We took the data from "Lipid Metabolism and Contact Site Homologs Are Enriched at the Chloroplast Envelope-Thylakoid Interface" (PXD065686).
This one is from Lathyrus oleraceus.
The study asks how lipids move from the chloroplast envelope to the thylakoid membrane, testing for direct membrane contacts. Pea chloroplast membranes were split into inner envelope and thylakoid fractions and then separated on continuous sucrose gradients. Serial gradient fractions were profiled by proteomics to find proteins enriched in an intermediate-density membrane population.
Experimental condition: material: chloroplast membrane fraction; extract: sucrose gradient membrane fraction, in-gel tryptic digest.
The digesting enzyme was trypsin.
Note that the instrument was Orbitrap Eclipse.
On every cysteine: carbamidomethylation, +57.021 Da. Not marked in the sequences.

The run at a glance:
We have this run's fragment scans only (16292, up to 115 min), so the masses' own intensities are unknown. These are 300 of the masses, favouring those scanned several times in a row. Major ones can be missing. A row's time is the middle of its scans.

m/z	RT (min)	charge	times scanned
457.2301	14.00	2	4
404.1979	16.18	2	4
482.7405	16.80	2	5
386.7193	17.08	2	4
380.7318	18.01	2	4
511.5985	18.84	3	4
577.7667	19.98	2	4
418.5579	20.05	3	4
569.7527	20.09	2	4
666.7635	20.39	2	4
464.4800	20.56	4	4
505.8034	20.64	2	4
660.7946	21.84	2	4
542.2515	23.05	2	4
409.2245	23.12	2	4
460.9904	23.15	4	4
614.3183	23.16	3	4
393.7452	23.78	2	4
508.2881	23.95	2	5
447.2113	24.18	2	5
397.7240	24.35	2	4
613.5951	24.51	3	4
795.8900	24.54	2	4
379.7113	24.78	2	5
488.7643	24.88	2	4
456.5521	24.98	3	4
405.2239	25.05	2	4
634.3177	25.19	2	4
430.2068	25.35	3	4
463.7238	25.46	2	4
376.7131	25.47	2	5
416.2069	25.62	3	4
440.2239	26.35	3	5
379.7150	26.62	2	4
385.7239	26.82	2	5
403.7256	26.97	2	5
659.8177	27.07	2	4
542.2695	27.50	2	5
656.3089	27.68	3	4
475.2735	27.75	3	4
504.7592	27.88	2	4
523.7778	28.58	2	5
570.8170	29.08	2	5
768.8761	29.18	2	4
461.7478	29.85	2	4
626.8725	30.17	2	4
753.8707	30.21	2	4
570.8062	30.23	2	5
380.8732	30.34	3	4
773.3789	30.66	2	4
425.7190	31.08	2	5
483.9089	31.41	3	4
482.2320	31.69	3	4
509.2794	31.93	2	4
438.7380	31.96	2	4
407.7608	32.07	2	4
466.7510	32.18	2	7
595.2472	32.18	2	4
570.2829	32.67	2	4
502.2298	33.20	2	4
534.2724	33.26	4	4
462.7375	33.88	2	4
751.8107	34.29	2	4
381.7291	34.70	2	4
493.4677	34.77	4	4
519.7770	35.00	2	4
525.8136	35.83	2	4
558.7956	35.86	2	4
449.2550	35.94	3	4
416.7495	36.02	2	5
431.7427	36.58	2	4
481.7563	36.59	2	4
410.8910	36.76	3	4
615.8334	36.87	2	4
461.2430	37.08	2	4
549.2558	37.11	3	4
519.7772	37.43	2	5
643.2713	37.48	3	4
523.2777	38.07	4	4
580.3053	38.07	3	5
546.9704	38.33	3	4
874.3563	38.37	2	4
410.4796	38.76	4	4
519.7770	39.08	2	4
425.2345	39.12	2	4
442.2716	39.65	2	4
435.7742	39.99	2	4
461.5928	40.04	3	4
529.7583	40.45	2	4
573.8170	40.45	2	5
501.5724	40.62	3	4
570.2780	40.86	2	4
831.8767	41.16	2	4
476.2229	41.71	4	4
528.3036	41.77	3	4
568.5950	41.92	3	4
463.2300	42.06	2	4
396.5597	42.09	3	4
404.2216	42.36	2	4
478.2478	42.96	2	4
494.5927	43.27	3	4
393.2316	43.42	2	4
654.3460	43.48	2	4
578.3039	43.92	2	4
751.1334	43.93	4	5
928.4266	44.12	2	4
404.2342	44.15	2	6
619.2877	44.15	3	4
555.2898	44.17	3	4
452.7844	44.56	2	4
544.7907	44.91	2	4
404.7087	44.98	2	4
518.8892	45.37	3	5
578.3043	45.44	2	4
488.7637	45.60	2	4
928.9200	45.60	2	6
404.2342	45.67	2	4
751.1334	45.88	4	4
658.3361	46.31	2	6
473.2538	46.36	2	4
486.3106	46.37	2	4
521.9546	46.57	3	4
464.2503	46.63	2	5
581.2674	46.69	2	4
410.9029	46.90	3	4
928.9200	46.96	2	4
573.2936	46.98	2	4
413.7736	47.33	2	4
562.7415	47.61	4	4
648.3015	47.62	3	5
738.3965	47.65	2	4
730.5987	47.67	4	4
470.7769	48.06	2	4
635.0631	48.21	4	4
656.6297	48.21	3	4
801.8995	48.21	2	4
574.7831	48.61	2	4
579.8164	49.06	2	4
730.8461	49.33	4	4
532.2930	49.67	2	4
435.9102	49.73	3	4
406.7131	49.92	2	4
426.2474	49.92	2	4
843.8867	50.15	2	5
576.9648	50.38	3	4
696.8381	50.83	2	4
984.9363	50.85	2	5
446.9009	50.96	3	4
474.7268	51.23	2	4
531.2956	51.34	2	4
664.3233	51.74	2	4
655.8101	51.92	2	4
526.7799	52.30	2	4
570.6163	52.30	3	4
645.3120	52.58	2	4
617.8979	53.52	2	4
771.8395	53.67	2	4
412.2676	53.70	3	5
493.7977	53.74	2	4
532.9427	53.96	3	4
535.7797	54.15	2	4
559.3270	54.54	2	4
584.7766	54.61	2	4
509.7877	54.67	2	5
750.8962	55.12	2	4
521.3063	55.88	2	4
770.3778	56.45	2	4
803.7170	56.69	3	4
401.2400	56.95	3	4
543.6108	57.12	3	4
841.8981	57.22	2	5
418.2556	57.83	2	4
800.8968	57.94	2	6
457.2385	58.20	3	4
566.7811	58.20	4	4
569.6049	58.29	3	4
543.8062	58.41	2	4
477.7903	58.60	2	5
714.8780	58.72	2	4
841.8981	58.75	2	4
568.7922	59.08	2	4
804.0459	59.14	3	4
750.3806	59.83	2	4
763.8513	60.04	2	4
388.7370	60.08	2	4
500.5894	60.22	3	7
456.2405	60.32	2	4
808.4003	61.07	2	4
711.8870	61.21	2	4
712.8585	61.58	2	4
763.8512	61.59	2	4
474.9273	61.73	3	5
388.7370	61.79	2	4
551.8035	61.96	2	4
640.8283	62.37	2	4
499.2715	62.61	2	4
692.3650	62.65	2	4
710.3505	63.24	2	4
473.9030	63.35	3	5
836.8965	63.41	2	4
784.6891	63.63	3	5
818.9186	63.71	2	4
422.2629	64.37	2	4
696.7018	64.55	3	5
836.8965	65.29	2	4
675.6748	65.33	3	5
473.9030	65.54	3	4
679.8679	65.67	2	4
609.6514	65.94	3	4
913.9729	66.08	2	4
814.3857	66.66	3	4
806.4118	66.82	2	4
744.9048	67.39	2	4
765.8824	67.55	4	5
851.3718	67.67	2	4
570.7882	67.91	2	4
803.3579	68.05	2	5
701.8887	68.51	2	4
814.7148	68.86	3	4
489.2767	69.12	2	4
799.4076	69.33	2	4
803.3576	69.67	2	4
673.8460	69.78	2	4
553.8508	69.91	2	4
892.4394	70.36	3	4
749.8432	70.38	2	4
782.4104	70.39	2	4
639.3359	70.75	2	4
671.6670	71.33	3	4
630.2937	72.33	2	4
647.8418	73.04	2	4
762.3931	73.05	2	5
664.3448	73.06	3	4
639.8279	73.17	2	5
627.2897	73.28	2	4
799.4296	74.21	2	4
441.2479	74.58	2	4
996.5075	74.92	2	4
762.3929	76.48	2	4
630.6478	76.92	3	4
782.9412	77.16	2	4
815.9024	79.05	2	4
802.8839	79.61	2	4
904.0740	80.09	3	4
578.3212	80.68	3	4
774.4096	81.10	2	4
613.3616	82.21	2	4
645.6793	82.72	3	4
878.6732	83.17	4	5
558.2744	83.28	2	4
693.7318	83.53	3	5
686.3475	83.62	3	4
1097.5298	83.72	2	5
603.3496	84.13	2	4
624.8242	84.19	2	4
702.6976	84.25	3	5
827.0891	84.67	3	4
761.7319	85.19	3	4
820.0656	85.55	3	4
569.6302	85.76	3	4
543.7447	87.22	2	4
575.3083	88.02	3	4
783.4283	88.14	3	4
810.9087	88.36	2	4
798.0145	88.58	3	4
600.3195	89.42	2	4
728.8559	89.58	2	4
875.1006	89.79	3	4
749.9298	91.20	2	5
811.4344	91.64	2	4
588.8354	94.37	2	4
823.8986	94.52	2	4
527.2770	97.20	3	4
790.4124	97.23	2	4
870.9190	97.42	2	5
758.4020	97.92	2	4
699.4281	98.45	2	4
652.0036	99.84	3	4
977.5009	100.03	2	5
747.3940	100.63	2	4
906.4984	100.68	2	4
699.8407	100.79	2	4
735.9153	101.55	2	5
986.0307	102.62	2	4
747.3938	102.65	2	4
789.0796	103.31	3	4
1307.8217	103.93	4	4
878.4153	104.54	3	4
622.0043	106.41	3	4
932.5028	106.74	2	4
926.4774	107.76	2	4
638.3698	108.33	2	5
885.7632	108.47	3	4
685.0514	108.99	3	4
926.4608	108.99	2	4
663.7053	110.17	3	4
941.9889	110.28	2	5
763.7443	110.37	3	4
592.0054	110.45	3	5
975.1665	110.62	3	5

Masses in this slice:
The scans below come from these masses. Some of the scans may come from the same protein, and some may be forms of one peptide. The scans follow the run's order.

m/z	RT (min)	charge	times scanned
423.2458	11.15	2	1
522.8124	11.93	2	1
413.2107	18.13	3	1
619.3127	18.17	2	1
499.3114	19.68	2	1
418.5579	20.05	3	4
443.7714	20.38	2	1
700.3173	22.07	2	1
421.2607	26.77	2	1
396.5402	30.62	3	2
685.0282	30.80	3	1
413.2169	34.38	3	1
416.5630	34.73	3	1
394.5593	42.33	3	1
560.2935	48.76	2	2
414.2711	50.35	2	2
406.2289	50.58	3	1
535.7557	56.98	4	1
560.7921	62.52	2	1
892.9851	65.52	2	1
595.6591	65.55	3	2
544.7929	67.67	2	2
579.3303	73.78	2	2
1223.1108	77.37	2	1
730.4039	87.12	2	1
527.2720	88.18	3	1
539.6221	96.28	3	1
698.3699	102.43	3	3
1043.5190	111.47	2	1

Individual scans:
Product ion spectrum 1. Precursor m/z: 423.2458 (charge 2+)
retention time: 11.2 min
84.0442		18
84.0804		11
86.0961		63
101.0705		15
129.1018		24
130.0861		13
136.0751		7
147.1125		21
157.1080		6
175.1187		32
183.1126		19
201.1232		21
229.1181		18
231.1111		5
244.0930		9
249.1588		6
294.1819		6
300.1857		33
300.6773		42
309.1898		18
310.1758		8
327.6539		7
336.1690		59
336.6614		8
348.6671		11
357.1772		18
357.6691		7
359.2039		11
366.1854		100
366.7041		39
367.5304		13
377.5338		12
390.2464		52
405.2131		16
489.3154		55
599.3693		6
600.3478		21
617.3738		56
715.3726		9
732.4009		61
Proposed peptide: LDQVSKR
Chance of being right: 0.99
Interpreted peaks: Imm-Q-NH3 84.04 | Imm-K-NH3 84.08 | Imm-L/I 86.10 | Imm-Q 101.07 | y1-H2O 157.11 | y1 175.12 | a2 201.12 | b2 229.12 | internal DQ 244.09 | y5-H2O²⁺ 300.19 | y5-NH3²⁺ 300.68 | y5²⁺ 309.19 | b3 357.18 | y6²⁺ 366.70 | y3 390.25 | y4 489.32 | y5-H2O 599.37 | y5-NH3 600.35 | y5 617.37 | y6-NH3 715.37 | y6 732.40

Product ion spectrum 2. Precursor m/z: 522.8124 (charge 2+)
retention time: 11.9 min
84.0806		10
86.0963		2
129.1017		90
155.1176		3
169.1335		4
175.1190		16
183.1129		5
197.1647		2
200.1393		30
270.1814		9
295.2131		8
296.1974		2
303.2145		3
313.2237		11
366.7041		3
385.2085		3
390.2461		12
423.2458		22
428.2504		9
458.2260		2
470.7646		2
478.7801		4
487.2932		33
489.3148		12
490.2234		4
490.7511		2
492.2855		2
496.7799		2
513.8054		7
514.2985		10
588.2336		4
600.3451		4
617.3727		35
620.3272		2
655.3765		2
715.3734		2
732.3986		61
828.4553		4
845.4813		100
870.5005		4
Compared with scan 1, the neutral mass is about 199.13 Da heavier. Recurring here: that scan's y1, y3, y4, y5, y6 and y6²⁺. Shifted by that mass: that scan's b2 to 428.25 (b4 here).
Proposed peptide: AKLDQVSKR
Chance of being right: 0.99
Interpreted peaks: Imm-K-NH3 84.08 | Imm-L/I 86.10 | y1 175.12 | b2-NH3 183.11 | b2 200.14 | b3-H2O 295.21 | b3-NH3 296.20 | y2 303.21 | b3 313.22 | y6²⁺ 366.70 | y3 390.25 | y7²⁺ 423.25 | b4 428.25 | y8-NH3²⁺ 478.78 | y8²⁺ 487.29 | y4 489.31 | parent-H2O²⁺ 513.81 | parent-NH3²⁺ 514.30 | y5-NH3 600.35 | y5 617.37 | b6 655.38 | y6-NH3 715.37 | y6 732.40 | y7-NH3 828.46 | y7 845.48 | b8 870.50

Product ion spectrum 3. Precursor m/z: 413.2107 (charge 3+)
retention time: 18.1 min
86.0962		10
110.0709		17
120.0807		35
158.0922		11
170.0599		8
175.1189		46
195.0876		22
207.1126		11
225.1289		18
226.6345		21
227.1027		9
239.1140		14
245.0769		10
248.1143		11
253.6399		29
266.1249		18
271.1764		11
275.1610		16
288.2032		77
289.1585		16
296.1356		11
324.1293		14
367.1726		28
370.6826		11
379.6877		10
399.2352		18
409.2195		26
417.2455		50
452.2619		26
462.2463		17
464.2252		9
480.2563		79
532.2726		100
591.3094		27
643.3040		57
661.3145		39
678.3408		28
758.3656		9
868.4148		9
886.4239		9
Proposed peptide: LTHGAPEDEIR
Chance of being right: 0.99
Interpreted peaks: Imm-L/I 86.10 | Imm-H 110.07 | y1-NH3 158.09 | y1 175.12 | internal HG 195.09 | internal PE 227.10 | internal TH 239.11 | internal ED 245.08 | internal HGA 266.12 | y2-NH3 271.18 | y2 288.20 | b6²⁺ 289.16 | internal THG 296.14 | internal THGA 367.17 | y6-H2O²⁺ 370.68 | y6²⁺ 379.69 | y3-H2O 399.24 | b4 409.22 | y3 417.25 | a5 452.26 | b5-H2O 462.25 | b5 480.26 | y4 532.27 | y5-H2O 643.30 | y5 661.31 | y6 758.37 | y8-H2O 868.41 | y8 886.42

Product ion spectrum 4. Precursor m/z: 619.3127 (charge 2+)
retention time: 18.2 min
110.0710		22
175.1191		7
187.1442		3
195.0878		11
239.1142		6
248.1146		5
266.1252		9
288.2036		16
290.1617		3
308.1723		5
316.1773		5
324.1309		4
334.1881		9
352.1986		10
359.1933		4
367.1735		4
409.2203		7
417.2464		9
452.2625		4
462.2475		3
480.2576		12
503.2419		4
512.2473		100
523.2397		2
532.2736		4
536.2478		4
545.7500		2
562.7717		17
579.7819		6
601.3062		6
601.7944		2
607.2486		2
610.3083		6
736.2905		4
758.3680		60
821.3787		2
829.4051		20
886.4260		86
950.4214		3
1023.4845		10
The same neutral mass as scan 3, at another charge and at about the same time. The peaks in common include that scan's b4, b5, y1, y2, y3, y4, y6 and y8.
Proposed peptide: LTHGAPEDEIR
Chance of being right: 0.99
Interpreted peaks: Imm-H 110.07 | y1 175.12 | a2 187.14 | internal HG 195.09 | internal TH 239.11 | internal HGA 266.13 | y2 288.20 | b3-H2O 334.19 | b3 352.20 | internal THGA 367.17 | b4 409.22 | y3 417.25 | a5 452.26 | b5-H2O 462.25 | b5 480.26 | y9-H2O²⁺ 503.24 | y9²⁺ 512.25 | y4 532.27 | y10²⁺ 562.77 | parent-H2O²⁺ 610.31 | y6 758.37 | b8 821.38 | y7 829.41 | y8 886.43 | b9 950.42 | y9 1023.48

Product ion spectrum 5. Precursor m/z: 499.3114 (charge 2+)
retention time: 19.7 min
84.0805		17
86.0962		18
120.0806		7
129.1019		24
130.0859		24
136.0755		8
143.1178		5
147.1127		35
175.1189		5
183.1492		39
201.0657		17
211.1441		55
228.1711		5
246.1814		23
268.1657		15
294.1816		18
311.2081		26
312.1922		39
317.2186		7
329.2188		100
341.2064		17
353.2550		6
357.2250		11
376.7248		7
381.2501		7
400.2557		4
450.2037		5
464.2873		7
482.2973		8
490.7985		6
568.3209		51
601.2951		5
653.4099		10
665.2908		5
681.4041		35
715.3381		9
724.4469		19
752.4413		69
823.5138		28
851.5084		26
Proposed peptide: RVTPNLAVK
Chance of being right: 0.99
Interpreted peaks: Imm-K-NH3 84.08 | Imm-L/I 86.10 | y1-H2O 129.10 | y1-NH3 130.09 | y1 147.11 | y2-H2O 228.17 | y2 246.18 | y3 317.22 | b6²⁺ 341.21 | b3 357.23 | b7²⁺ 376.72 | parent-NH3²⁺ 490.80 | b5 568.32 | a6 653.41 | b6 681.40 | a7 724.45 | b7 752.44 | a8 823.51 | b8 851.51

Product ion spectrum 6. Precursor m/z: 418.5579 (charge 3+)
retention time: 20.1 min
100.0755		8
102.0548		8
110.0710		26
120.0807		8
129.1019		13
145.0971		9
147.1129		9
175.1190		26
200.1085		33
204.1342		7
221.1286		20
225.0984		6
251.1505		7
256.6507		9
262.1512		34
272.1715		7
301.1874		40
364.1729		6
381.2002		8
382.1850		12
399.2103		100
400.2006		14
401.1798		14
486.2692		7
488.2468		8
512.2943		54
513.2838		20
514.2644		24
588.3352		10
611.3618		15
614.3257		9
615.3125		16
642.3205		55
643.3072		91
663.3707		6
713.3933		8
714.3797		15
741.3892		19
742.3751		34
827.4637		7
Proposed peptide: not identified

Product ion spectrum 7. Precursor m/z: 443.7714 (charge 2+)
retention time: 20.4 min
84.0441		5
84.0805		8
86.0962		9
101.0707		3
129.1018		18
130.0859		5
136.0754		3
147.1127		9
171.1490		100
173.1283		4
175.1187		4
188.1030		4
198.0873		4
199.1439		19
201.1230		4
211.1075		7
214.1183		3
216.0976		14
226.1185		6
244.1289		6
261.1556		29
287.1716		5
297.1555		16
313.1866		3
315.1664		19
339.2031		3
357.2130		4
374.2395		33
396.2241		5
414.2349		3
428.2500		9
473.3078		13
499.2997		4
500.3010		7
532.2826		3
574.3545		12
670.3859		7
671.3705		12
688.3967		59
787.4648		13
Proposed peptide: VVNTVLNK
Chance of being right: 0.99
Interpreted peaks: Imm-K-NH3 84.08 | Imm-L/I 86.10 | y1-H2O 129.10 | y1-NH3 130.09 | y1 147.11 | a2 171.15 | internal TV-CO 173.13 | internal NT-CO 188.10 | internal NT-H2O 198.09 | b2 199.14 | internal TV 201.12 | internal VN 214.12 | internal NT 216.10 | y2-NH3 244.13 | y2 261.16 | internal VNT-H2O 297.16 | b3 313.19 | internal VNT 315.17 | y3-NH3 357.21 | y3 374.24 | b4-H2O 396.22 | b4 414.23 | internal NTVL 428.25 | y4 473.31 | y5 574.35 | y6-H2O 670.39 | y6-NH3 671.37 | y6 688.40 | y7 787.46

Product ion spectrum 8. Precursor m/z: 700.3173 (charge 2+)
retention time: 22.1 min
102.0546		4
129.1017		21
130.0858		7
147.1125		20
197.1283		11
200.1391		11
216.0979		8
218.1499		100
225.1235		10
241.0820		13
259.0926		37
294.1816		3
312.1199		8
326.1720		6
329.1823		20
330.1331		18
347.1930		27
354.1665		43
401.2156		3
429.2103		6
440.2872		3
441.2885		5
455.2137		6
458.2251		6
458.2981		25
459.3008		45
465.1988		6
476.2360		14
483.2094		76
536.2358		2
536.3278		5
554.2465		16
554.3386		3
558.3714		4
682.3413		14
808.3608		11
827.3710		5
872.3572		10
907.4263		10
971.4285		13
Proposed peptide: TNNVVGTYNDM(ox)R
Chance of being right: 0.90
Interpreted peaks: b2 216.10 | a4 401.22 | b4 429.21 | y7-CH4SO 808.36 | y7 872.36 | y8-CH4SO 907.43 | y8 971.43

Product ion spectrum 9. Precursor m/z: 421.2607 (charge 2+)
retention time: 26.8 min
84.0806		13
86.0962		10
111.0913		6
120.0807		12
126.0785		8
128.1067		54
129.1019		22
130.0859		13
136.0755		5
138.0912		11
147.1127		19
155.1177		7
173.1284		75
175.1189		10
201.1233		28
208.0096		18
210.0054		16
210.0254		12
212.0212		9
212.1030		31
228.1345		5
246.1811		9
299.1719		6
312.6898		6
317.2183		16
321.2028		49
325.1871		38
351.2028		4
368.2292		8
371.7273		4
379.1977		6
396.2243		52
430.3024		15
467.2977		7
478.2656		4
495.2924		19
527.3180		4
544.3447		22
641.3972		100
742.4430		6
Against scan 5, the neutral mass is about 156.10 Da lighter. Shared peaks include scan 5's y1, y2 and y3. Moved by the same mass: scan 5's b3 to 201.12 (b2 here).
Proposed peptide: VTPNLAVK
Chance of being right: 0.99
Interpreted peaks: Imm-K-NH3 84.08 | Imm-L/I 86.10 | y1-H2O 129.10 | y1-NH3 130.09 | y1 147.11 | a2 173.13 | b2 201.12 | internal PN 212.10 | internal NL 228.13 | y2 246.18 | internal NLA 299.17 | y6-NH3²⁺ 312.69 | y3 317.22 | y6²⁺ 321.20 | internal PNL 325.19 | y7²⁺ 371.73 | internal PNLA 396.22 | y4 430.30 | internal PNLAV 495.29 | y5-NH3 527.32 | y5 544.34 | y6 641.40 | y7 742.44

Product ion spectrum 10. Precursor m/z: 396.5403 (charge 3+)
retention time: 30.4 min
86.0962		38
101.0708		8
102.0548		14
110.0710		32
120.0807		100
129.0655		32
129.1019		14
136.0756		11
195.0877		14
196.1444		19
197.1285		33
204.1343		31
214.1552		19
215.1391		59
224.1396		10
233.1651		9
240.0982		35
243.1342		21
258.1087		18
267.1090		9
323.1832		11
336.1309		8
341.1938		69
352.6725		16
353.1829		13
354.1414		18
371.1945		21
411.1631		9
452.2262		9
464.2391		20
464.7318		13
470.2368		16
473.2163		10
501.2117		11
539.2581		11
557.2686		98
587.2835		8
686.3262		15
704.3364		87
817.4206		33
Proposed peptide: LEQLFSEHGK
Chance of being right: 0.99
Interpreted peaks: Imm-L/I 86.10 | Imm-Q 101.07 | Imm-E 102.05 | Imm-H 110.07 | Imm-F 120.08 | y1-H2O 129.10 | internal HG 195.09 | y2 204.13 | a2 215.14 | internal EQ-H2O 240.10 | b2 243.13 | internal EQ 258.11 | internal EH 267.11 | y3-H2O 323.18 | internal SEH-H2O 336.13 | y3 341.19 | y6²⁺ 352.67 | b3-H2O 353.18 | internal SEH 354.14 | b3 371.19 | internal SEHG 411.16 | y4-H2O 452.23 | y8-H2O²⁺ 464.24 | y8-NH3²⁺ 464.73 | y4 470.24 | internal FSEH 501.21 | y5-H2O 539.26 | y5 557.27 | y6-H2O 686.33 | y6 704.34 | y7 817.42

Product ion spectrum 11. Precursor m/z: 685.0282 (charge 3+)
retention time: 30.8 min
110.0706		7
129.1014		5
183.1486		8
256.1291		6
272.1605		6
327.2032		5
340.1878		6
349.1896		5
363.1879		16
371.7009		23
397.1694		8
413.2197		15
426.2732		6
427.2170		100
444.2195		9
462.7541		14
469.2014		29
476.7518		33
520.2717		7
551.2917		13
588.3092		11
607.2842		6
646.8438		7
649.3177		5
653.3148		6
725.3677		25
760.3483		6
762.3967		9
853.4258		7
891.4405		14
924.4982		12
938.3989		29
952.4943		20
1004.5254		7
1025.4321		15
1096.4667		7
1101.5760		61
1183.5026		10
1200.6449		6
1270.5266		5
Proposed peptide: RVSGSTHQVPIEIESTQGK
Chance of being right: 0.99
Interpreted peaks: Imm-H 110.07 | y1-H2O 129.10 | internal PIE 340.19 | b7²⁺ 363.19 | b8²⁺ 427.22 | b9²⁺ 476.75 | y5 520.27 | y10²⁺ 551.29 | b6 588.31 | y6 649.32 | b7 725.37 | y7 762.40 | b8 853.43 | y8 891.44 | a9 924.50 | b9 952.49 | y9 1004.53 | y10 1101.58 | y11 1200.64

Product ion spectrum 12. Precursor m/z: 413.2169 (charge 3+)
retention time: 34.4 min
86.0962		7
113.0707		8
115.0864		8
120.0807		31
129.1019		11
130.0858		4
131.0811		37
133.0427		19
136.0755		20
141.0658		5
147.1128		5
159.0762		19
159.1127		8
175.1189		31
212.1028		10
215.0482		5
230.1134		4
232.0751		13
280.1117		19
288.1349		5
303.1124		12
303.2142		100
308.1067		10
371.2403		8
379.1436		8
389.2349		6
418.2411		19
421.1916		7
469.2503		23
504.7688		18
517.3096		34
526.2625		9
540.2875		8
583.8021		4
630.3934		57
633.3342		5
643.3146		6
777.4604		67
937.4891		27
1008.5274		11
Proposed peptide: ASAACFLVDKR
Chance of being right: 0.99
Interpreted peaks: Imm-L/I 86.10 | Imm-F 120.08 | a2 131.08 | Imm-C(cam) 133.04 | b2-H2O 141.07 | b2 159.08 | y1 175.12 | b3-H2O 212.10 | b3 230.11 | internal AC 232.08 | internal CF-CO 280.11 | internal AAC 303.11 | y2 303.21 | internal CF 308.11 | internal ACF 379.14 | y6²⁺ 389.23 | y3 418.24 | internal CFL 421.19 | y7²⁺ 469.25 | y8²⁺ 504.77 | y4 517.31 | y9²⁺ 540.29 | y10²⁺ 583.80 | y5 630.39 | y6 777.46 | y7 937.49 | y8 1008.53

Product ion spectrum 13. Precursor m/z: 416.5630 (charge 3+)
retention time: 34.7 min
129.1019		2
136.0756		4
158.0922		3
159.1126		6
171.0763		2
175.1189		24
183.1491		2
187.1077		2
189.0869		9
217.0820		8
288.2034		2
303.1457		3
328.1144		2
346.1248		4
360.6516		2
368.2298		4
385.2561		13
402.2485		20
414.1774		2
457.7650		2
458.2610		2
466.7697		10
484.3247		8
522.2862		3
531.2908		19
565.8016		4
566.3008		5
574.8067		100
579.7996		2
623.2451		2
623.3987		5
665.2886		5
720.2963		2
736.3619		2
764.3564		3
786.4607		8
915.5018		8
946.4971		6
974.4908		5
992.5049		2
Proposed peptide: VSEEYRVPLR
Chance of being right: 0.99
Interpreted peaks: Imm-Y 136.08 | y1-NH3 158.09 | a2 159.11 | y1 175.12 | b2 187.11 | internal SE-CO 189.09 | internal SE 217.08 | y2 288.20 | internal SEE-H2O 328.11 | internal SEE 346.12 | y3-NH3 368.23 | y3 385.26 | y6²⁺ 402.25 | y7-H2O²⁺ 457.77 | y7-NH3²⁺ 458.26 | y7²⁺ 466.77 | y4 484.32 | y8-H2O²⁺ 522.29 | y8²⁺ 531.29 | y9-H2O²⁺ 565.80 | y9-H2O²⁺ M+1 566.30 | y9²⁺ 574.81 | y5-NH3 623.40 | a6 736.36 | b6 764.36 | y6-NH3 786.46 | y7-NH3 915.50

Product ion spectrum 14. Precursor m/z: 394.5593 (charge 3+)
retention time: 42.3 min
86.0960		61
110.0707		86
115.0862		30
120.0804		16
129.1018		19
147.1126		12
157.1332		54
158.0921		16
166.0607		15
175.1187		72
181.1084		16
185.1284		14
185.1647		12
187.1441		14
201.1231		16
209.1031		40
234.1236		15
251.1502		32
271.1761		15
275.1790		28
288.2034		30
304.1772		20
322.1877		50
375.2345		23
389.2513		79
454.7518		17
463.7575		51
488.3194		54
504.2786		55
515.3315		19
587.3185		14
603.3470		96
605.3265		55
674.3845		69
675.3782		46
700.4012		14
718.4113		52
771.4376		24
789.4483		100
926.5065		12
Proposed peptide: AAIHALTDTLR
Chance of being right: 0.99
Interpreted peaks: Imm-L/I 86.10 | Imm-H 110.07 | a2 115.09 | internal AI-CO 157.13 | y1-NH3 158.09 | y1 175.12 | internal HA-CO 181.11 | internal AI 185.13 | internal HA 209.10 | internal IH 251.15 | y2-NH3 271.18 | y2 288.20 | internal AIH 322.19 | y3 389.25 | y8-H2O²⁺ 454.75 | y8²⁺ 463.76 | y4 504.28 | y5-H2O 587.32 | y5 605.33 | y6-H2O 700.40 | y6 718.41 | y7-H2O 771.44 | y7 789.45 | y8 926.51

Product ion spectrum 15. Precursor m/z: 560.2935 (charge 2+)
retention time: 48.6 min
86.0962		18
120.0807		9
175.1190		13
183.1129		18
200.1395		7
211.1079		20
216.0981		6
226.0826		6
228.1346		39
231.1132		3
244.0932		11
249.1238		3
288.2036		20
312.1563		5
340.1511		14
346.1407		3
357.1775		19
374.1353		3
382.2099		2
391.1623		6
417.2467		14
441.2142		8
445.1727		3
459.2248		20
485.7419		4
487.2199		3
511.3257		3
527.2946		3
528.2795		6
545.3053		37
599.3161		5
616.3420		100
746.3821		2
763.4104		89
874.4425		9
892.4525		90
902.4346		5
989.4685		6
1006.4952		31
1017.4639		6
Proposed peptide: LNEFAQELR
Chance of being right: 0.99
Interpreted peaks: Imm-L/I 86.10 | Imm-F 120.08 | y1 175.12 | a2 200.14 | b2-NH3 211.11 | internal NE-CO 216.10 | internal NE-H2O 226.08 | b2 228.13 | internal NE 244.09 | y2 288.20 | b3-NH3 340.15 | b3 357.18 | y6²⁺ 382.21 | internal NEF 391.16 | y3 417.25 | b4-NH3 487.22 | y4-H2O 527.29 | y4-NH3 528.28 | y4 545.31 | y5-NH3 599.32 | y5 616.34 | y6-NH3 746.38 | y6 763.41 | y7-H2O 874.44 | y7 892.45 | y8-NH3 989.47 | y8 1006.50

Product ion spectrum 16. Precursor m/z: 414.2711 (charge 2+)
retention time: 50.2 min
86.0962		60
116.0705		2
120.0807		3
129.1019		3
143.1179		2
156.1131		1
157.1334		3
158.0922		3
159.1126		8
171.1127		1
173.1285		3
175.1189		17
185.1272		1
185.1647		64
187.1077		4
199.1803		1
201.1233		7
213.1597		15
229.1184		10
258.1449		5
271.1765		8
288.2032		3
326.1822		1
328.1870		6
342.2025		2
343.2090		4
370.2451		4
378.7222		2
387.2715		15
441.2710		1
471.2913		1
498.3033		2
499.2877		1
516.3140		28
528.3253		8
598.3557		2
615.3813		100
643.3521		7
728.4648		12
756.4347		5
Proposed peptide: VIVEVLR
Chance of being right: 0.99
Interpreted peaks: Imm-L/I 86.10 | y1-NH3 158.09 | y1 175.12 | a2 185.16 | b2 213.16 | internal VE 229.12 | y2-NH3 271.18 | y2 288.20 | internal VEV 328.19 | internal IVE 342.20 | y3-NH3 370.25 | y3 387.27 | b4 441.27 | y4-H2O 498.30 | y4-NH3 499.29 | y4 516.31 | y5-NH3 598.36 | y5 615.38 | y6 728.46
Likely also present: ISVALLDGKPAR (3+, m/z 413.92): b2 201.12 | y3 343.21 | y5 528.33 | y6 643.35 | y7 756.43

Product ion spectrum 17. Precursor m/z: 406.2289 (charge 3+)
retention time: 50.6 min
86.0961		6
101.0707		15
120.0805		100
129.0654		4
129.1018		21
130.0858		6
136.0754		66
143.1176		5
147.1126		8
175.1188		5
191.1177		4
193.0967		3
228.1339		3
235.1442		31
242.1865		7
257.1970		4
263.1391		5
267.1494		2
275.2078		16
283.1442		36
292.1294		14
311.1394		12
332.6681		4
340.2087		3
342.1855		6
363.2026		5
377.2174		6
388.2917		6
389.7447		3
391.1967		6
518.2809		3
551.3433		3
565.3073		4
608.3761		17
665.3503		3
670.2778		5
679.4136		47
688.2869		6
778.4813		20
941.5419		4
Proposed peptide: GAFYVAGYIKK
Chance of being right: 0.99
Interpreted peaks: Imm-L/I 86.10 | a2 101.07 | Imm-F 120.08 | b2 129.07 | y1-H2O 129.10 | y1-NH3 130.09 | Imm-Y 136.08 | y1 147.11 | internal VAG 228.13 | internal YV-CO 235.14 | internal IK 242.19 | y2-H2O 257.20 | internal YV 263.14 | y2 275.21 | internal FY-CO 283.14 | internal AGY 292.13 | internal FY 311.14 | y6²⁺ 340.21 | y3 388.29 | y7²⁺ 389.74 | internal YVAG 391.20 | y5 608.38 | y6 679.41 | y7 778.48 | y8 941.54

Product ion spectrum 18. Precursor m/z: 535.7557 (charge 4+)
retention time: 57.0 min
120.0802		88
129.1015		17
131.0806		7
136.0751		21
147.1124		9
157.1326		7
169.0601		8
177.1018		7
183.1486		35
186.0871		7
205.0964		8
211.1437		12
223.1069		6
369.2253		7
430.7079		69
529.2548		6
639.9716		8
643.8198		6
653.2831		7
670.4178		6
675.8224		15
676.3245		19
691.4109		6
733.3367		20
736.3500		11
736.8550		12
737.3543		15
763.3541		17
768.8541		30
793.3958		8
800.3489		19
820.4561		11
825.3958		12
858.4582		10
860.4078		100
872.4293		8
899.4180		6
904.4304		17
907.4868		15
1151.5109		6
Proposed peptide: FGQSALADAKDHVFEM(ox)TEK
Chance of being right: 0.99
Interpreted peaks: Imm-F 120.08 | y1-H2O 129.10 | y1 147.11 | a2 177.10 | b2 205.10 | y11-CH4SO²⁺ 643.82 | y5 653.28 | y11²⁺ 675.82 | y11²⁺ M+1 676.32 | y12²⁺ 733.34 | y6-CH4SO 736.35 | y13-CH4SO²⁺ 736.86 | y13-CH4SO²⁺ M+1 737.35 | y13²⁺ 768.85 | y14-CH4SO²⁺ 793.40 | y6 800.35 | y14²⁺ 825.40 | y16-CH4SO²⁺ 872.43 | y7 899.42 | y16²⁺ 904.43 | y9 1151.51

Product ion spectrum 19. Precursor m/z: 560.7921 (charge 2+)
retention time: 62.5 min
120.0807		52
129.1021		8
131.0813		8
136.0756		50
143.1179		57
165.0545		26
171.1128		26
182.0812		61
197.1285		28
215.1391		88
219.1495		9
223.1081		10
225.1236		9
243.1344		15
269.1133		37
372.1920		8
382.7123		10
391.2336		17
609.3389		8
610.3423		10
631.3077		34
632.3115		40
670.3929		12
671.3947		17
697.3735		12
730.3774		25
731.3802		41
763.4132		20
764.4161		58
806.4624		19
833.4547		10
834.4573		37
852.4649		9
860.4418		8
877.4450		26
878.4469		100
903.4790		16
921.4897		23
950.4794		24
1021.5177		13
Proposed peptide: unknown

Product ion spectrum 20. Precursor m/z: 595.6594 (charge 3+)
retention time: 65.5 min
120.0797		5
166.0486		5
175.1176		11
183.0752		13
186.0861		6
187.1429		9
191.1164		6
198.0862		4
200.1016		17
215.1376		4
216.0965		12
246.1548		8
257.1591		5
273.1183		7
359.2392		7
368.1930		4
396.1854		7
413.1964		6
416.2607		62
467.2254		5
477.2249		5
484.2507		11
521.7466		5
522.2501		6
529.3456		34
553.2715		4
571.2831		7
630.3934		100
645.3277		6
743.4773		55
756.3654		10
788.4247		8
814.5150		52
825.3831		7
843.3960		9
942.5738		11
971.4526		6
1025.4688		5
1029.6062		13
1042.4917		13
Proposed peptide: AQGGGLSGQSQAITLGIAR
Chance of being right: 0.99
Interpreted peaks: y1 175.12 | b2-NH3 183.08 | internal QG 186.09 | internal IT-CO 187.14 | internal QS-H2O 198.09 | b2 200.10 | internal IT 215.14 | internal QS 216.10 | y2 246.15 | internal SGQ 273.12 | y3 359.24 | y4 416.26 | b6-NH3 467.23 | b6 484.25 | y5 529.35 | b7-H2O 553.27 | b7 571.28 | y6 630.39 | y7 743.48 | b9 756.37 | y8 814.52 | b10-H2O 825.38 | b10 843.40 | y9 942.57 | b11 971.45 | b12-NH3 1025.47 | y10 1029.61 | b12 1042.49

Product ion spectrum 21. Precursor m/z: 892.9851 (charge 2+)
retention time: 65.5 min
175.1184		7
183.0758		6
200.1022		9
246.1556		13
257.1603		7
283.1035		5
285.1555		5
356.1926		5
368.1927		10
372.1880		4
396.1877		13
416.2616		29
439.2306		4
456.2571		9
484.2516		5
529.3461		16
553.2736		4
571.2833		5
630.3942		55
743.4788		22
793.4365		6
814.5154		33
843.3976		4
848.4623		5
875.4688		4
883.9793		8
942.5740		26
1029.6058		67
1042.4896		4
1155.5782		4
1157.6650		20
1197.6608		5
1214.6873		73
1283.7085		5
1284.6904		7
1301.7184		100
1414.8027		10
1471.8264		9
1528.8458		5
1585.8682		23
The same neutral mass as scan 20, in a different charge state and at about the same time. Shared peaks include scan 20's y2, y4, y5, y6, y7, y8, y9 and y10.
Proposed peptide: AQGGGLSGQSQAITLGIAR
Chance of being right: 0.99
Interpreted peaks: y1 175.12 | b2-NH3 183.08 | b2 200.10 | y2 246.16 | internal GGGL 285.16 | y4 416.26 | a6 456.26 | b6 484.25 | y5 529.35 | b7-H2O 553.27 | b7 571.28 | y6 630.39 | y7 743.48 | y17²⁺ 793.44 | y8 814.52 | b10 843.40 | y18-H2O²⁺ 848.46 | parent-H2O²⁺ 883.98 | y9 942.57 | y10 1029.61 | b12 1042.49 | b13 1155.58 | y11 1157.67 | y12-NH3 1197.66 | y12 1214.69 | y13-H2O 1283.71 | y13-NH3 1284.69 | y13 1301.72 | y14 1414.80 | y15 1471.83 | y16 1528.85 | y17 1585.87

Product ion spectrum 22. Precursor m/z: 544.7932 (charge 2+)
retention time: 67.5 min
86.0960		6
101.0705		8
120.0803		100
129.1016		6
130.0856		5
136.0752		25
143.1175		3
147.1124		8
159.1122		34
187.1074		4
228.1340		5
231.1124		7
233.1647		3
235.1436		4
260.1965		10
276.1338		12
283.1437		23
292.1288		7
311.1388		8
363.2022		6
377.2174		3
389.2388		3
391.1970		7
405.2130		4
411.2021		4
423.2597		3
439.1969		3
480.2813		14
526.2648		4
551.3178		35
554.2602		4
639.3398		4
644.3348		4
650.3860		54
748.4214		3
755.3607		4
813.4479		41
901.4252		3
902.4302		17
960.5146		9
Against scan 17, this peptide measures about 128.09 Da lighter. The peaks in common include that scan's y1. Moved by the same mass: that scan's y3 to 260.20 (y2 here), y5 to 480.28 (y4 here), y6 to 551.32 (y5 here), y7 to 650.39 (y6 here), y8 to 813.45 (y7 here).
Proposed peptide: GAFYVAGYIK
Chance of being right: 0.99
Interpreted peaks: Imm-L/I 86.10 | a2 101.07 | Imm-F 120.08 | y1-H2O 129.10 | y1-NH3 130.09 | Imm-Y 136.08 | y1 147.11 | internal VAG 228.13 | y2 260.20 | b3 276.13 | internal FY-CO 283.14 | internal AGY 292.13 | internal FY 311.14 | internal YVAG 391.20 | internal AGYI 405.21 | a4 411.20 | y3 423.26 | b4 439.20 | y4 480.28 | y5 551.32 | y6 650.39 | y7 813.45 | y8 960.51

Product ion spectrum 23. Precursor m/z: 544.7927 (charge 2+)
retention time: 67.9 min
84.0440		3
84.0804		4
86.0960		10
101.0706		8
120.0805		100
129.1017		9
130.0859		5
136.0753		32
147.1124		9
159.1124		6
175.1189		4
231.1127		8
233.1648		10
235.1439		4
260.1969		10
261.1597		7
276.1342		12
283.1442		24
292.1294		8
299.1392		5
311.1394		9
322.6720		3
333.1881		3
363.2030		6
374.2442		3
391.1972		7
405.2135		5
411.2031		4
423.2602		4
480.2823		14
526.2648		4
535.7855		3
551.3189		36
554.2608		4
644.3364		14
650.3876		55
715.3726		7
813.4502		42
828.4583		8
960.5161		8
The same precursor as scan 22 and at about the same time. The peaks in common include scan 22's y1, y2, y3, y4, y5, y6, y7 and y8.
Proposed peptide: GAFYVAGYIK
Chance of being right: 0.99
Interpreted peaks: Imm-K-NH3 84.08 | Imm-L/I 86.10 | a2 101.07 | Imm-F 120.08 | y1-H2O 129.10 | y1-NH3 130.09 | Imm-Y 136.08 | y1 147.11 | y2 260.20 | b3 276.13 | internal FY-CO 283.14 | internal AGY 292.13 | internal FY 311.14 | internal YVAG 391.20 | internal AGYI 405.21 | y3 423.26 | y4 480.28 | parent-H2O²⁺ 535.79 | y5 551.32 | y6 650.39 | y7 813.45 | y8 960.52

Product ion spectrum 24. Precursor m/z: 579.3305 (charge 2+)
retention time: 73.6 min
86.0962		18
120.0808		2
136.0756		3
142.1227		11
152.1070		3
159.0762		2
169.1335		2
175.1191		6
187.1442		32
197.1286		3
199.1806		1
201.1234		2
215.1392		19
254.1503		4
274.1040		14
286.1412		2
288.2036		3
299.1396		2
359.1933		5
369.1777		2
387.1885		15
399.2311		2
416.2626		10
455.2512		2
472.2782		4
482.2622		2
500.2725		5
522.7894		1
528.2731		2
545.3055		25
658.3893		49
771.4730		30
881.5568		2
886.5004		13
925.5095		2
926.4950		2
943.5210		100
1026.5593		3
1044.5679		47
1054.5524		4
Proposed peptide: ITGDILEQLR
Chance of being right: 0.99
Interpreted peaks: Imm-L/I 86.10 | internal TG 159.08 | y1 175.12 | a2 187.14 | b2-H2O 197.13 | b2 215.14 | b3-H2O 254.15 | internal TGD 274.10 | internal GDI 286.14 | y2 288.20 | a4 359.19 | b4-H2O 369.18 | b4 387.19 | y3-NH3 399.23 | y3 416.26 | a5 472.28 | b5-H2O 482.26 | b5 500.27 | y9²⁺ 522.79 | y4-NH3 528.27 | y4 545.31 | y5 658.39 | y6 771.47 | y7 886.50 | y8-H2O 925.51 | y8-NH3 926.50 | y8 943.52 | y9-H2O 1026.56 | y9 1044.57

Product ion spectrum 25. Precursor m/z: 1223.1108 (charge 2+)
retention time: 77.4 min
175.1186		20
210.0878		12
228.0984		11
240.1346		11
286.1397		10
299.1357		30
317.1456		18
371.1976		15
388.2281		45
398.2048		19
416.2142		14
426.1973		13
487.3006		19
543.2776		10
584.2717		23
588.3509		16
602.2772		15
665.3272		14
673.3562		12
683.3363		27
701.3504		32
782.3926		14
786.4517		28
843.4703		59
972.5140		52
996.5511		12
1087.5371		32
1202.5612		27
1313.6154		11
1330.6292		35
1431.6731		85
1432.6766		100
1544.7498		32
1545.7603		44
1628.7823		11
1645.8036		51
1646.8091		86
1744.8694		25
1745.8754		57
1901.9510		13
Proposed peptide: GTSAVEGVVTLTQDDEGPTTVNVR
Chance of being right: 0.99
Interpreted peaks: y1 175.12 | b3-H2O 228.10 | internal VEG 286.14 | b4-H2O 299.14 | b4 317.15 | y3-NH3 371.20 | y3 388.23 | b5-H2O 398.20 | b5 416.21 | y4 487.30 | b7-H2O 584.27 | y5 588.35 | b7 602.28 | a8 673.36 | b8-H2O 683.34 | b8 701.35 | b9-H2O 782.39 | y7 786.45 | y8 843.47 | y9 972.51 | b11-H2O 996.55 | y10 1087.54 | y11 1202.56 | y12-NH3 1313.62 | y12 1330.63 | y13 1431.67 | y13 M+1 1432.68 | y14 1544.75 | y14 M+1 1545.76 | y15-NH3 1628.78 | y15 1645.80 | y15 M+1 1646.81 | y16 1744.87

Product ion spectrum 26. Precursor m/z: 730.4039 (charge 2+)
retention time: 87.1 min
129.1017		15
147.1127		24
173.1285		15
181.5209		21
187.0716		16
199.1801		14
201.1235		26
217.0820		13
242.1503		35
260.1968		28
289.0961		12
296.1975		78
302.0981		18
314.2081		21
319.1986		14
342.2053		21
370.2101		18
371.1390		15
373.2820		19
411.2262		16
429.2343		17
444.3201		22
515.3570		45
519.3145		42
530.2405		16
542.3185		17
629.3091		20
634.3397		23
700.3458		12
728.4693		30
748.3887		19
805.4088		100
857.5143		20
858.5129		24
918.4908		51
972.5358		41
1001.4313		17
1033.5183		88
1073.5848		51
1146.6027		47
Proposed peptide: LSLLDIGNN(deam)SLTAK
Chance of being right: 0.95
Interpreted peaks: y1-H2O 129.10 | y1 147.11 | a2 173.13 | b2 201.12 | b3-H2O 296.20 | b3 314.21 | y3 319.20 | internal LLD 342.21 | internal SLLD 429.23 | y5 519.31 | b5 542.32 | y6 634.34 | y7 748.39 | y8 805.41 | y9 918.49 | y10 1033.52 | y11 1146.60

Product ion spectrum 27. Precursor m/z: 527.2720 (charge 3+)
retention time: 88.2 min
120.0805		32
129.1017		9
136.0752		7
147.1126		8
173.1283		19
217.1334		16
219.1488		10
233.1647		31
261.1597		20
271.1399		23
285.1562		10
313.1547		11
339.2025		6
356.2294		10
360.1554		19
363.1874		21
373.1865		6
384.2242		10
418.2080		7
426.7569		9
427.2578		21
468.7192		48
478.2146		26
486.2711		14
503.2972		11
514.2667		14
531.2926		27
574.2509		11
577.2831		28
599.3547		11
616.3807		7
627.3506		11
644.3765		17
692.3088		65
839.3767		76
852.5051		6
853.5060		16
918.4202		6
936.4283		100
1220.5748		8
Proposed peptide: IFVGNLPFDVDSEK
Chance of being right: 0.99
Interpreted peaks: Imm-F 120.08 | y1-H2O 129.10 | y1 147.11 | a2 233.16 | b2 261.16 | internal VGN 271.14 | internal GNL 285.16 | internal PFD 360.16 | y3 363.19 | internal VGNL 384.22 | internal FVGN 418.21 | y8²⁺ 468.72 | y4 478.21 | a5 503.30 | b5-NH3 514.27 | b5 531.29 | internal PFDVD 574.25 | y5 577.28 | a6 616.38 | b6-NH3 627.35 | b6 644.38 | y6 692.31 | y7 839.38 | y8-H2O 918.42 | y8 936.43 | y11 1220.57

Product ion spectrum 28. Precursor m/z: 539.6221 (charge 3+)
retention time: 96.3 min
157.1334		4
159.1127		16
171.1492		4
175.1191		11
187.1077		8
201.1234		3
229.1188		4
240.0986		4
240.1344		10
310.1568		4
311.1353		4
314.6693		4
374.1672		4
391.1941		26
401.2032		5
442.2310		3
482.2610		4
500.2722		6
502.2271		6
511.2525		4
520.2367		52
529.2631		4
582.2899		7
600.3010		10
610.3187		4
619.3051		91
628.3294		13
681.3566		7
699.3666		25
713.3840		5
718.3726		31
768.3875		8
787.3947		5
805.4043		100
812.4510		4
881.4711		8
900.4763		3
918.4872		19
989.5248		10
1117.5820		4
Proposed peptide: VSALEQALSVVESER
Chance of being right: 0.99
Interpreted peaks: a2 159.11 | y1 175.12 | b2 187.11 | internal LS 201.12 | internal VE 229.12 | b3-H2O 240.13 | y5²⁺ 310.16 | y3-NH3 374.17 | y3 391.19 | internal SALE 401.20 | internal ALEQ 442.23 | b5-H2O 482.26 | b5 500.27 | y4-H2O 502.23 | y4 520.24 | b6-H2O 610.32 | y5 619.31 | b6 628.33 | b7-H2O 681.36 | b7 699.37 | y6 718.37 | y7-H2O 787.39 | y7 805.40 | b8 812.45 | b9-H2O 881.47 | y8-H2O 900.48 | y8 918.49 | y9 989.52 | y10 1117.58

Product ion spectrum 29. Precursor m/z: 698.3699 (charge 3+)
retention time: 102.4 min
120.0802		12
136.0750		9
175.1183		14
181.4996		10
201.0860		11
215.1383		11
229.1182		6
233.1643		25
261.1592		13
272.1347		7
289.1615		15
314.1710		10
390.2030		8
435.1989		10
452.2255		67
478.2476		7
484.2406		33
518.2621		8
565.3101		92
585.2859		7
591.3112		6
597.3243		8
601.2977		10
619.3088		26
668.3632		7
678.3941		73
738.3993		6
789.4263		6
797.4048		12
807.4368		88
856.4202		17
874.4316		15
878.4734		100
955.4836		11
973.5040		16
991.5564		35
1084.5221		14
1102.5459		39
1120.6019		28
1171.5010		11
Proposed peptide: LFEQTPGTVEIAEIIYNR
Chance of being right: 0.99
Interpreted peaks: Imm-F 120.08 | Imm-Y 136.08 | y1 175.12 | internal AE 201.09 | internal VE 229.12 | a2 233.16 | b2 261.16 | y2-NH3 272.13 | y2 289.16 | internal EIA 314.17 | b3 390.20 | y3-NH3 435.20 | y3 452.23 | internal PGTVE 484.24 | b4 518.26 | y4 565.31 | a5 591.31 | internal PGTVEI 597.32 | b5-H2O 601.30 | b5 619.31 | y5 678.39 | y6-H2O 789.43 | y6 807.44 | b8-H2O 856.42 | b8 874.43 | y7 878.47 | b9-H2O 955.48 | b9 973.50 | y8 991.56 | b10-H2O 1084.52 | b10 1102.55 | y9 1120.60

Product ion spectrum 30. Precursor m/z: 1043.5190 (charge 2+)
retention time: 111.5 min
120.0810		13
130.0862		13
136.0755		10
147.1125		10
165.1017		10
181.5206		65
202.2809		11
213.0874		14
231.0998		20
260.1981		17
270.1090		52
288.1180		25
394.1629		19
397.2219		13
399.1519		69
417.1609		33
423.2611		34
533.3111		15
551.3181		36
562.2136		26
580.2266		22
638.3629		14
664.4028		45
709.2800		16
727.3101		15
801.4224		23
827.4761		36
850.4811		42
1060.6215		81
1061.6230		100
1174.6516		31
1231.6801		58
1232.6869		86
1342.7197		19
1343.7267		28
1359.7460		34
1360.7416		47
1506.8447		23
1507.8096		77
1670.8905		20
Proposed peptide: DATEYFQGNPLWLQYIK
Chance of being right: 0.99
Interpreted peaks: Imm-F 120.08 | y1-NH3 130.09 | Imm-Y 136.08 | y1 147.11 | y2 260.20 | b3-H2O 270.11 | b3 288.12 | internal TEY 394.16 | internal PLW 397.22 | b4-H2O 399.15 | b4 417.16 | y3 423.26 | y4-H2O 533.31 | y4 551.32 | b5-H2O 562.21 | b5 580.23 | internal PLWLQ 638.36 | y5 664.40 | b6-H2O 709.28 | y6 850.48 | y8 1060.62 | y8 M+1 1061.62 | y9 1174.65 | y10 1231.68 | y10 M+1 1232.69 | y11-NH3 1342.72 | y11-NH3 M+1 1343.73 | y11 1359.75 | y11 M+1 1360.74

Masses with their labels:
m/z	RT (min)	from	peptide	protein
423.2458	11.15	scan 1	LDQVSKR	Tic21 (Q09S70)
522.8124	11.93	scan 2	AKLDQVSKR	Tic21 (Q09S70)
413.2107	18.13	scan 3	LTHGAPEDEIR	SODCP
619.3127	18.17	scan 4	LTHGAPEDEIR	SODCP
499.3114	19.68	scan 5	RVTPNLAVK	rps7
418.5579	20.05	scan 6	unknown	-
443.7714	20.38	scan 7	VVNTVLNK	Ketoreductase domain-containing protein (A0A9D5AHQ7)
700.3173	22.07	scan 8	TNNVVGTYNDM(ox)R	SET domain-containing protein (A0A9D4WTY8)
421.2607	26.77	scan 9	VTPNLAVK	rps7
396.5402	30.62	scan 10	LEQLFSEHGK	RNA-binding protein cp31b (A0A9D4XEC0)
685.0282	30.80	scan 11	RVSGSTHQVPIEIESTQGK	rps7
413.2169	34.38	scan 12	ASAACFLVDKR	Uncharacterized protein (A0A9D4WAY4)
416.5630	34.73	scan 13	VSEEYRVPLR	Small ribosomal subunit protein uS9c (A0A9D4W0X8)
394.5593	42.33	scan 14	AAIHALTDTLR	Ketoreductase domain-containing protein (A0A9D5AHQ7)
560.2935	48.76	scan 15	LNEFAQELR	Protein NLRC3 (A0A9D4YDX6)
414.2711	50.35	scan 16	VIVEVLR	Protease Do-like 1 (A0A9D5GUQ2)
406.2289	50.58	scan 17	GAFYVAGYIKK	Protein NLRC3 (A0A9D4YDX6)
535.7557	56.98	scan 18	FGQSALADAKDHVFEM(ox)TEK	Protein NLRC3 (A0A9D4YDX6)
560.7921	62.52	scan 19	unknown	-
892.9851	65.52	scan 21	AQGGGLSGQSQAITLGIAR	Small ribosomal subunit protein uS9c (A0A9D4W0X8)
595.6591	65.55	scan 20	AQGGGLSGQSQAITLGIAR	Small ribosomal subunit protein uS9c (A0A9D4W0X8)
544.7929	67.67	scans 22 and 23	GAFYVAGYIK	Protein NLRC3 (A0A9D4YDX6)
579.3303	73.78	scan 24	ITGDILEQLR	Magnesium transporter (A0A9D4X523)
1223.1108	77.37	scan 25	GTSAVEGVVTLTQDDEGPTTVNVR	SODCP
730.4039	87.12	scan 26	LSLLDIGNN(deam)SLTAK	Protein NLRC3 (A0A9D4YDX6)
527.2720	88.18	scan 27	IFVGNLPFDVDSEK	RNA-binding protein cp31b (A0A9D4XEC0)
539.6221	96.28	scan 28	VSALEQALSVVESER	Uncharacterized protein (A0A9D4WAY4)
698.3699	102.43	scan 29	LFEQTPGTVEIAEIIYNR	RNA-binding protein cp31b (A0A9D4XEC0)
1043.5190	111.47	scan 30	DATEYFQGNPLWLQYIK	Small ribosomal subunit protein uS9c (A0A9D4W0X8)

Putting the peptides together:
- Scans 1 and 2: 2 peptides of Tic21 (Q09S70). These scans cover residues 88-96 of its 283 residues.
- Scans 3, 4 and 25: 2 peptides of Superoxide dismutase [Cu-Zn], chloroplastic (SODCP, P11964). These scans cover residues 59-82 and 117-127 of its 202 residues.
- Scans 5, 9 and 11: 3 peptides of Small ribosomal subunit protein uS7c (rps7, Q6KGX3). These scans cover residues 69-77 and 80-98 of its 156 residues.
- Scans 7 and 14: 2 peptides of Ketoreductase domain-containing protein (KIW84_052652, A0A9D5AHQ7). These scans cover residues 75-82 and 162-172 of its 283 residues.
- Scans 10, 27 and 29: 3 peptides of RNA-binding protein cp31b (KIW84_041942, A0A9D4XEC0). These scans cover residues 114-127, 131-148 and 224-233 of its 292 residues.
- Scans 12 and 28: 2 peptides of Uncharacterized protein (KIW84_063855, A0A9D4WAY4). These scans cover residues 169-179 and 235-249 of its 257 residues.
- Scans 13, 20, 21 and 30: 3 peptides of Small ribosomal subunit protein uS9c (KIW84_060255, A0A9D4W0X8). These scans cover residues 108-124, 142-160 and 165-174 of its 205 residues.
- Scans 15, 17, 18, 22, 23 and 26: 5 peptides of Protein NLRC3 (KIW84_023345, A0A9D4YDX6). These scans cover residues 166-174, 373-397 and 585-603 of its 609 residues.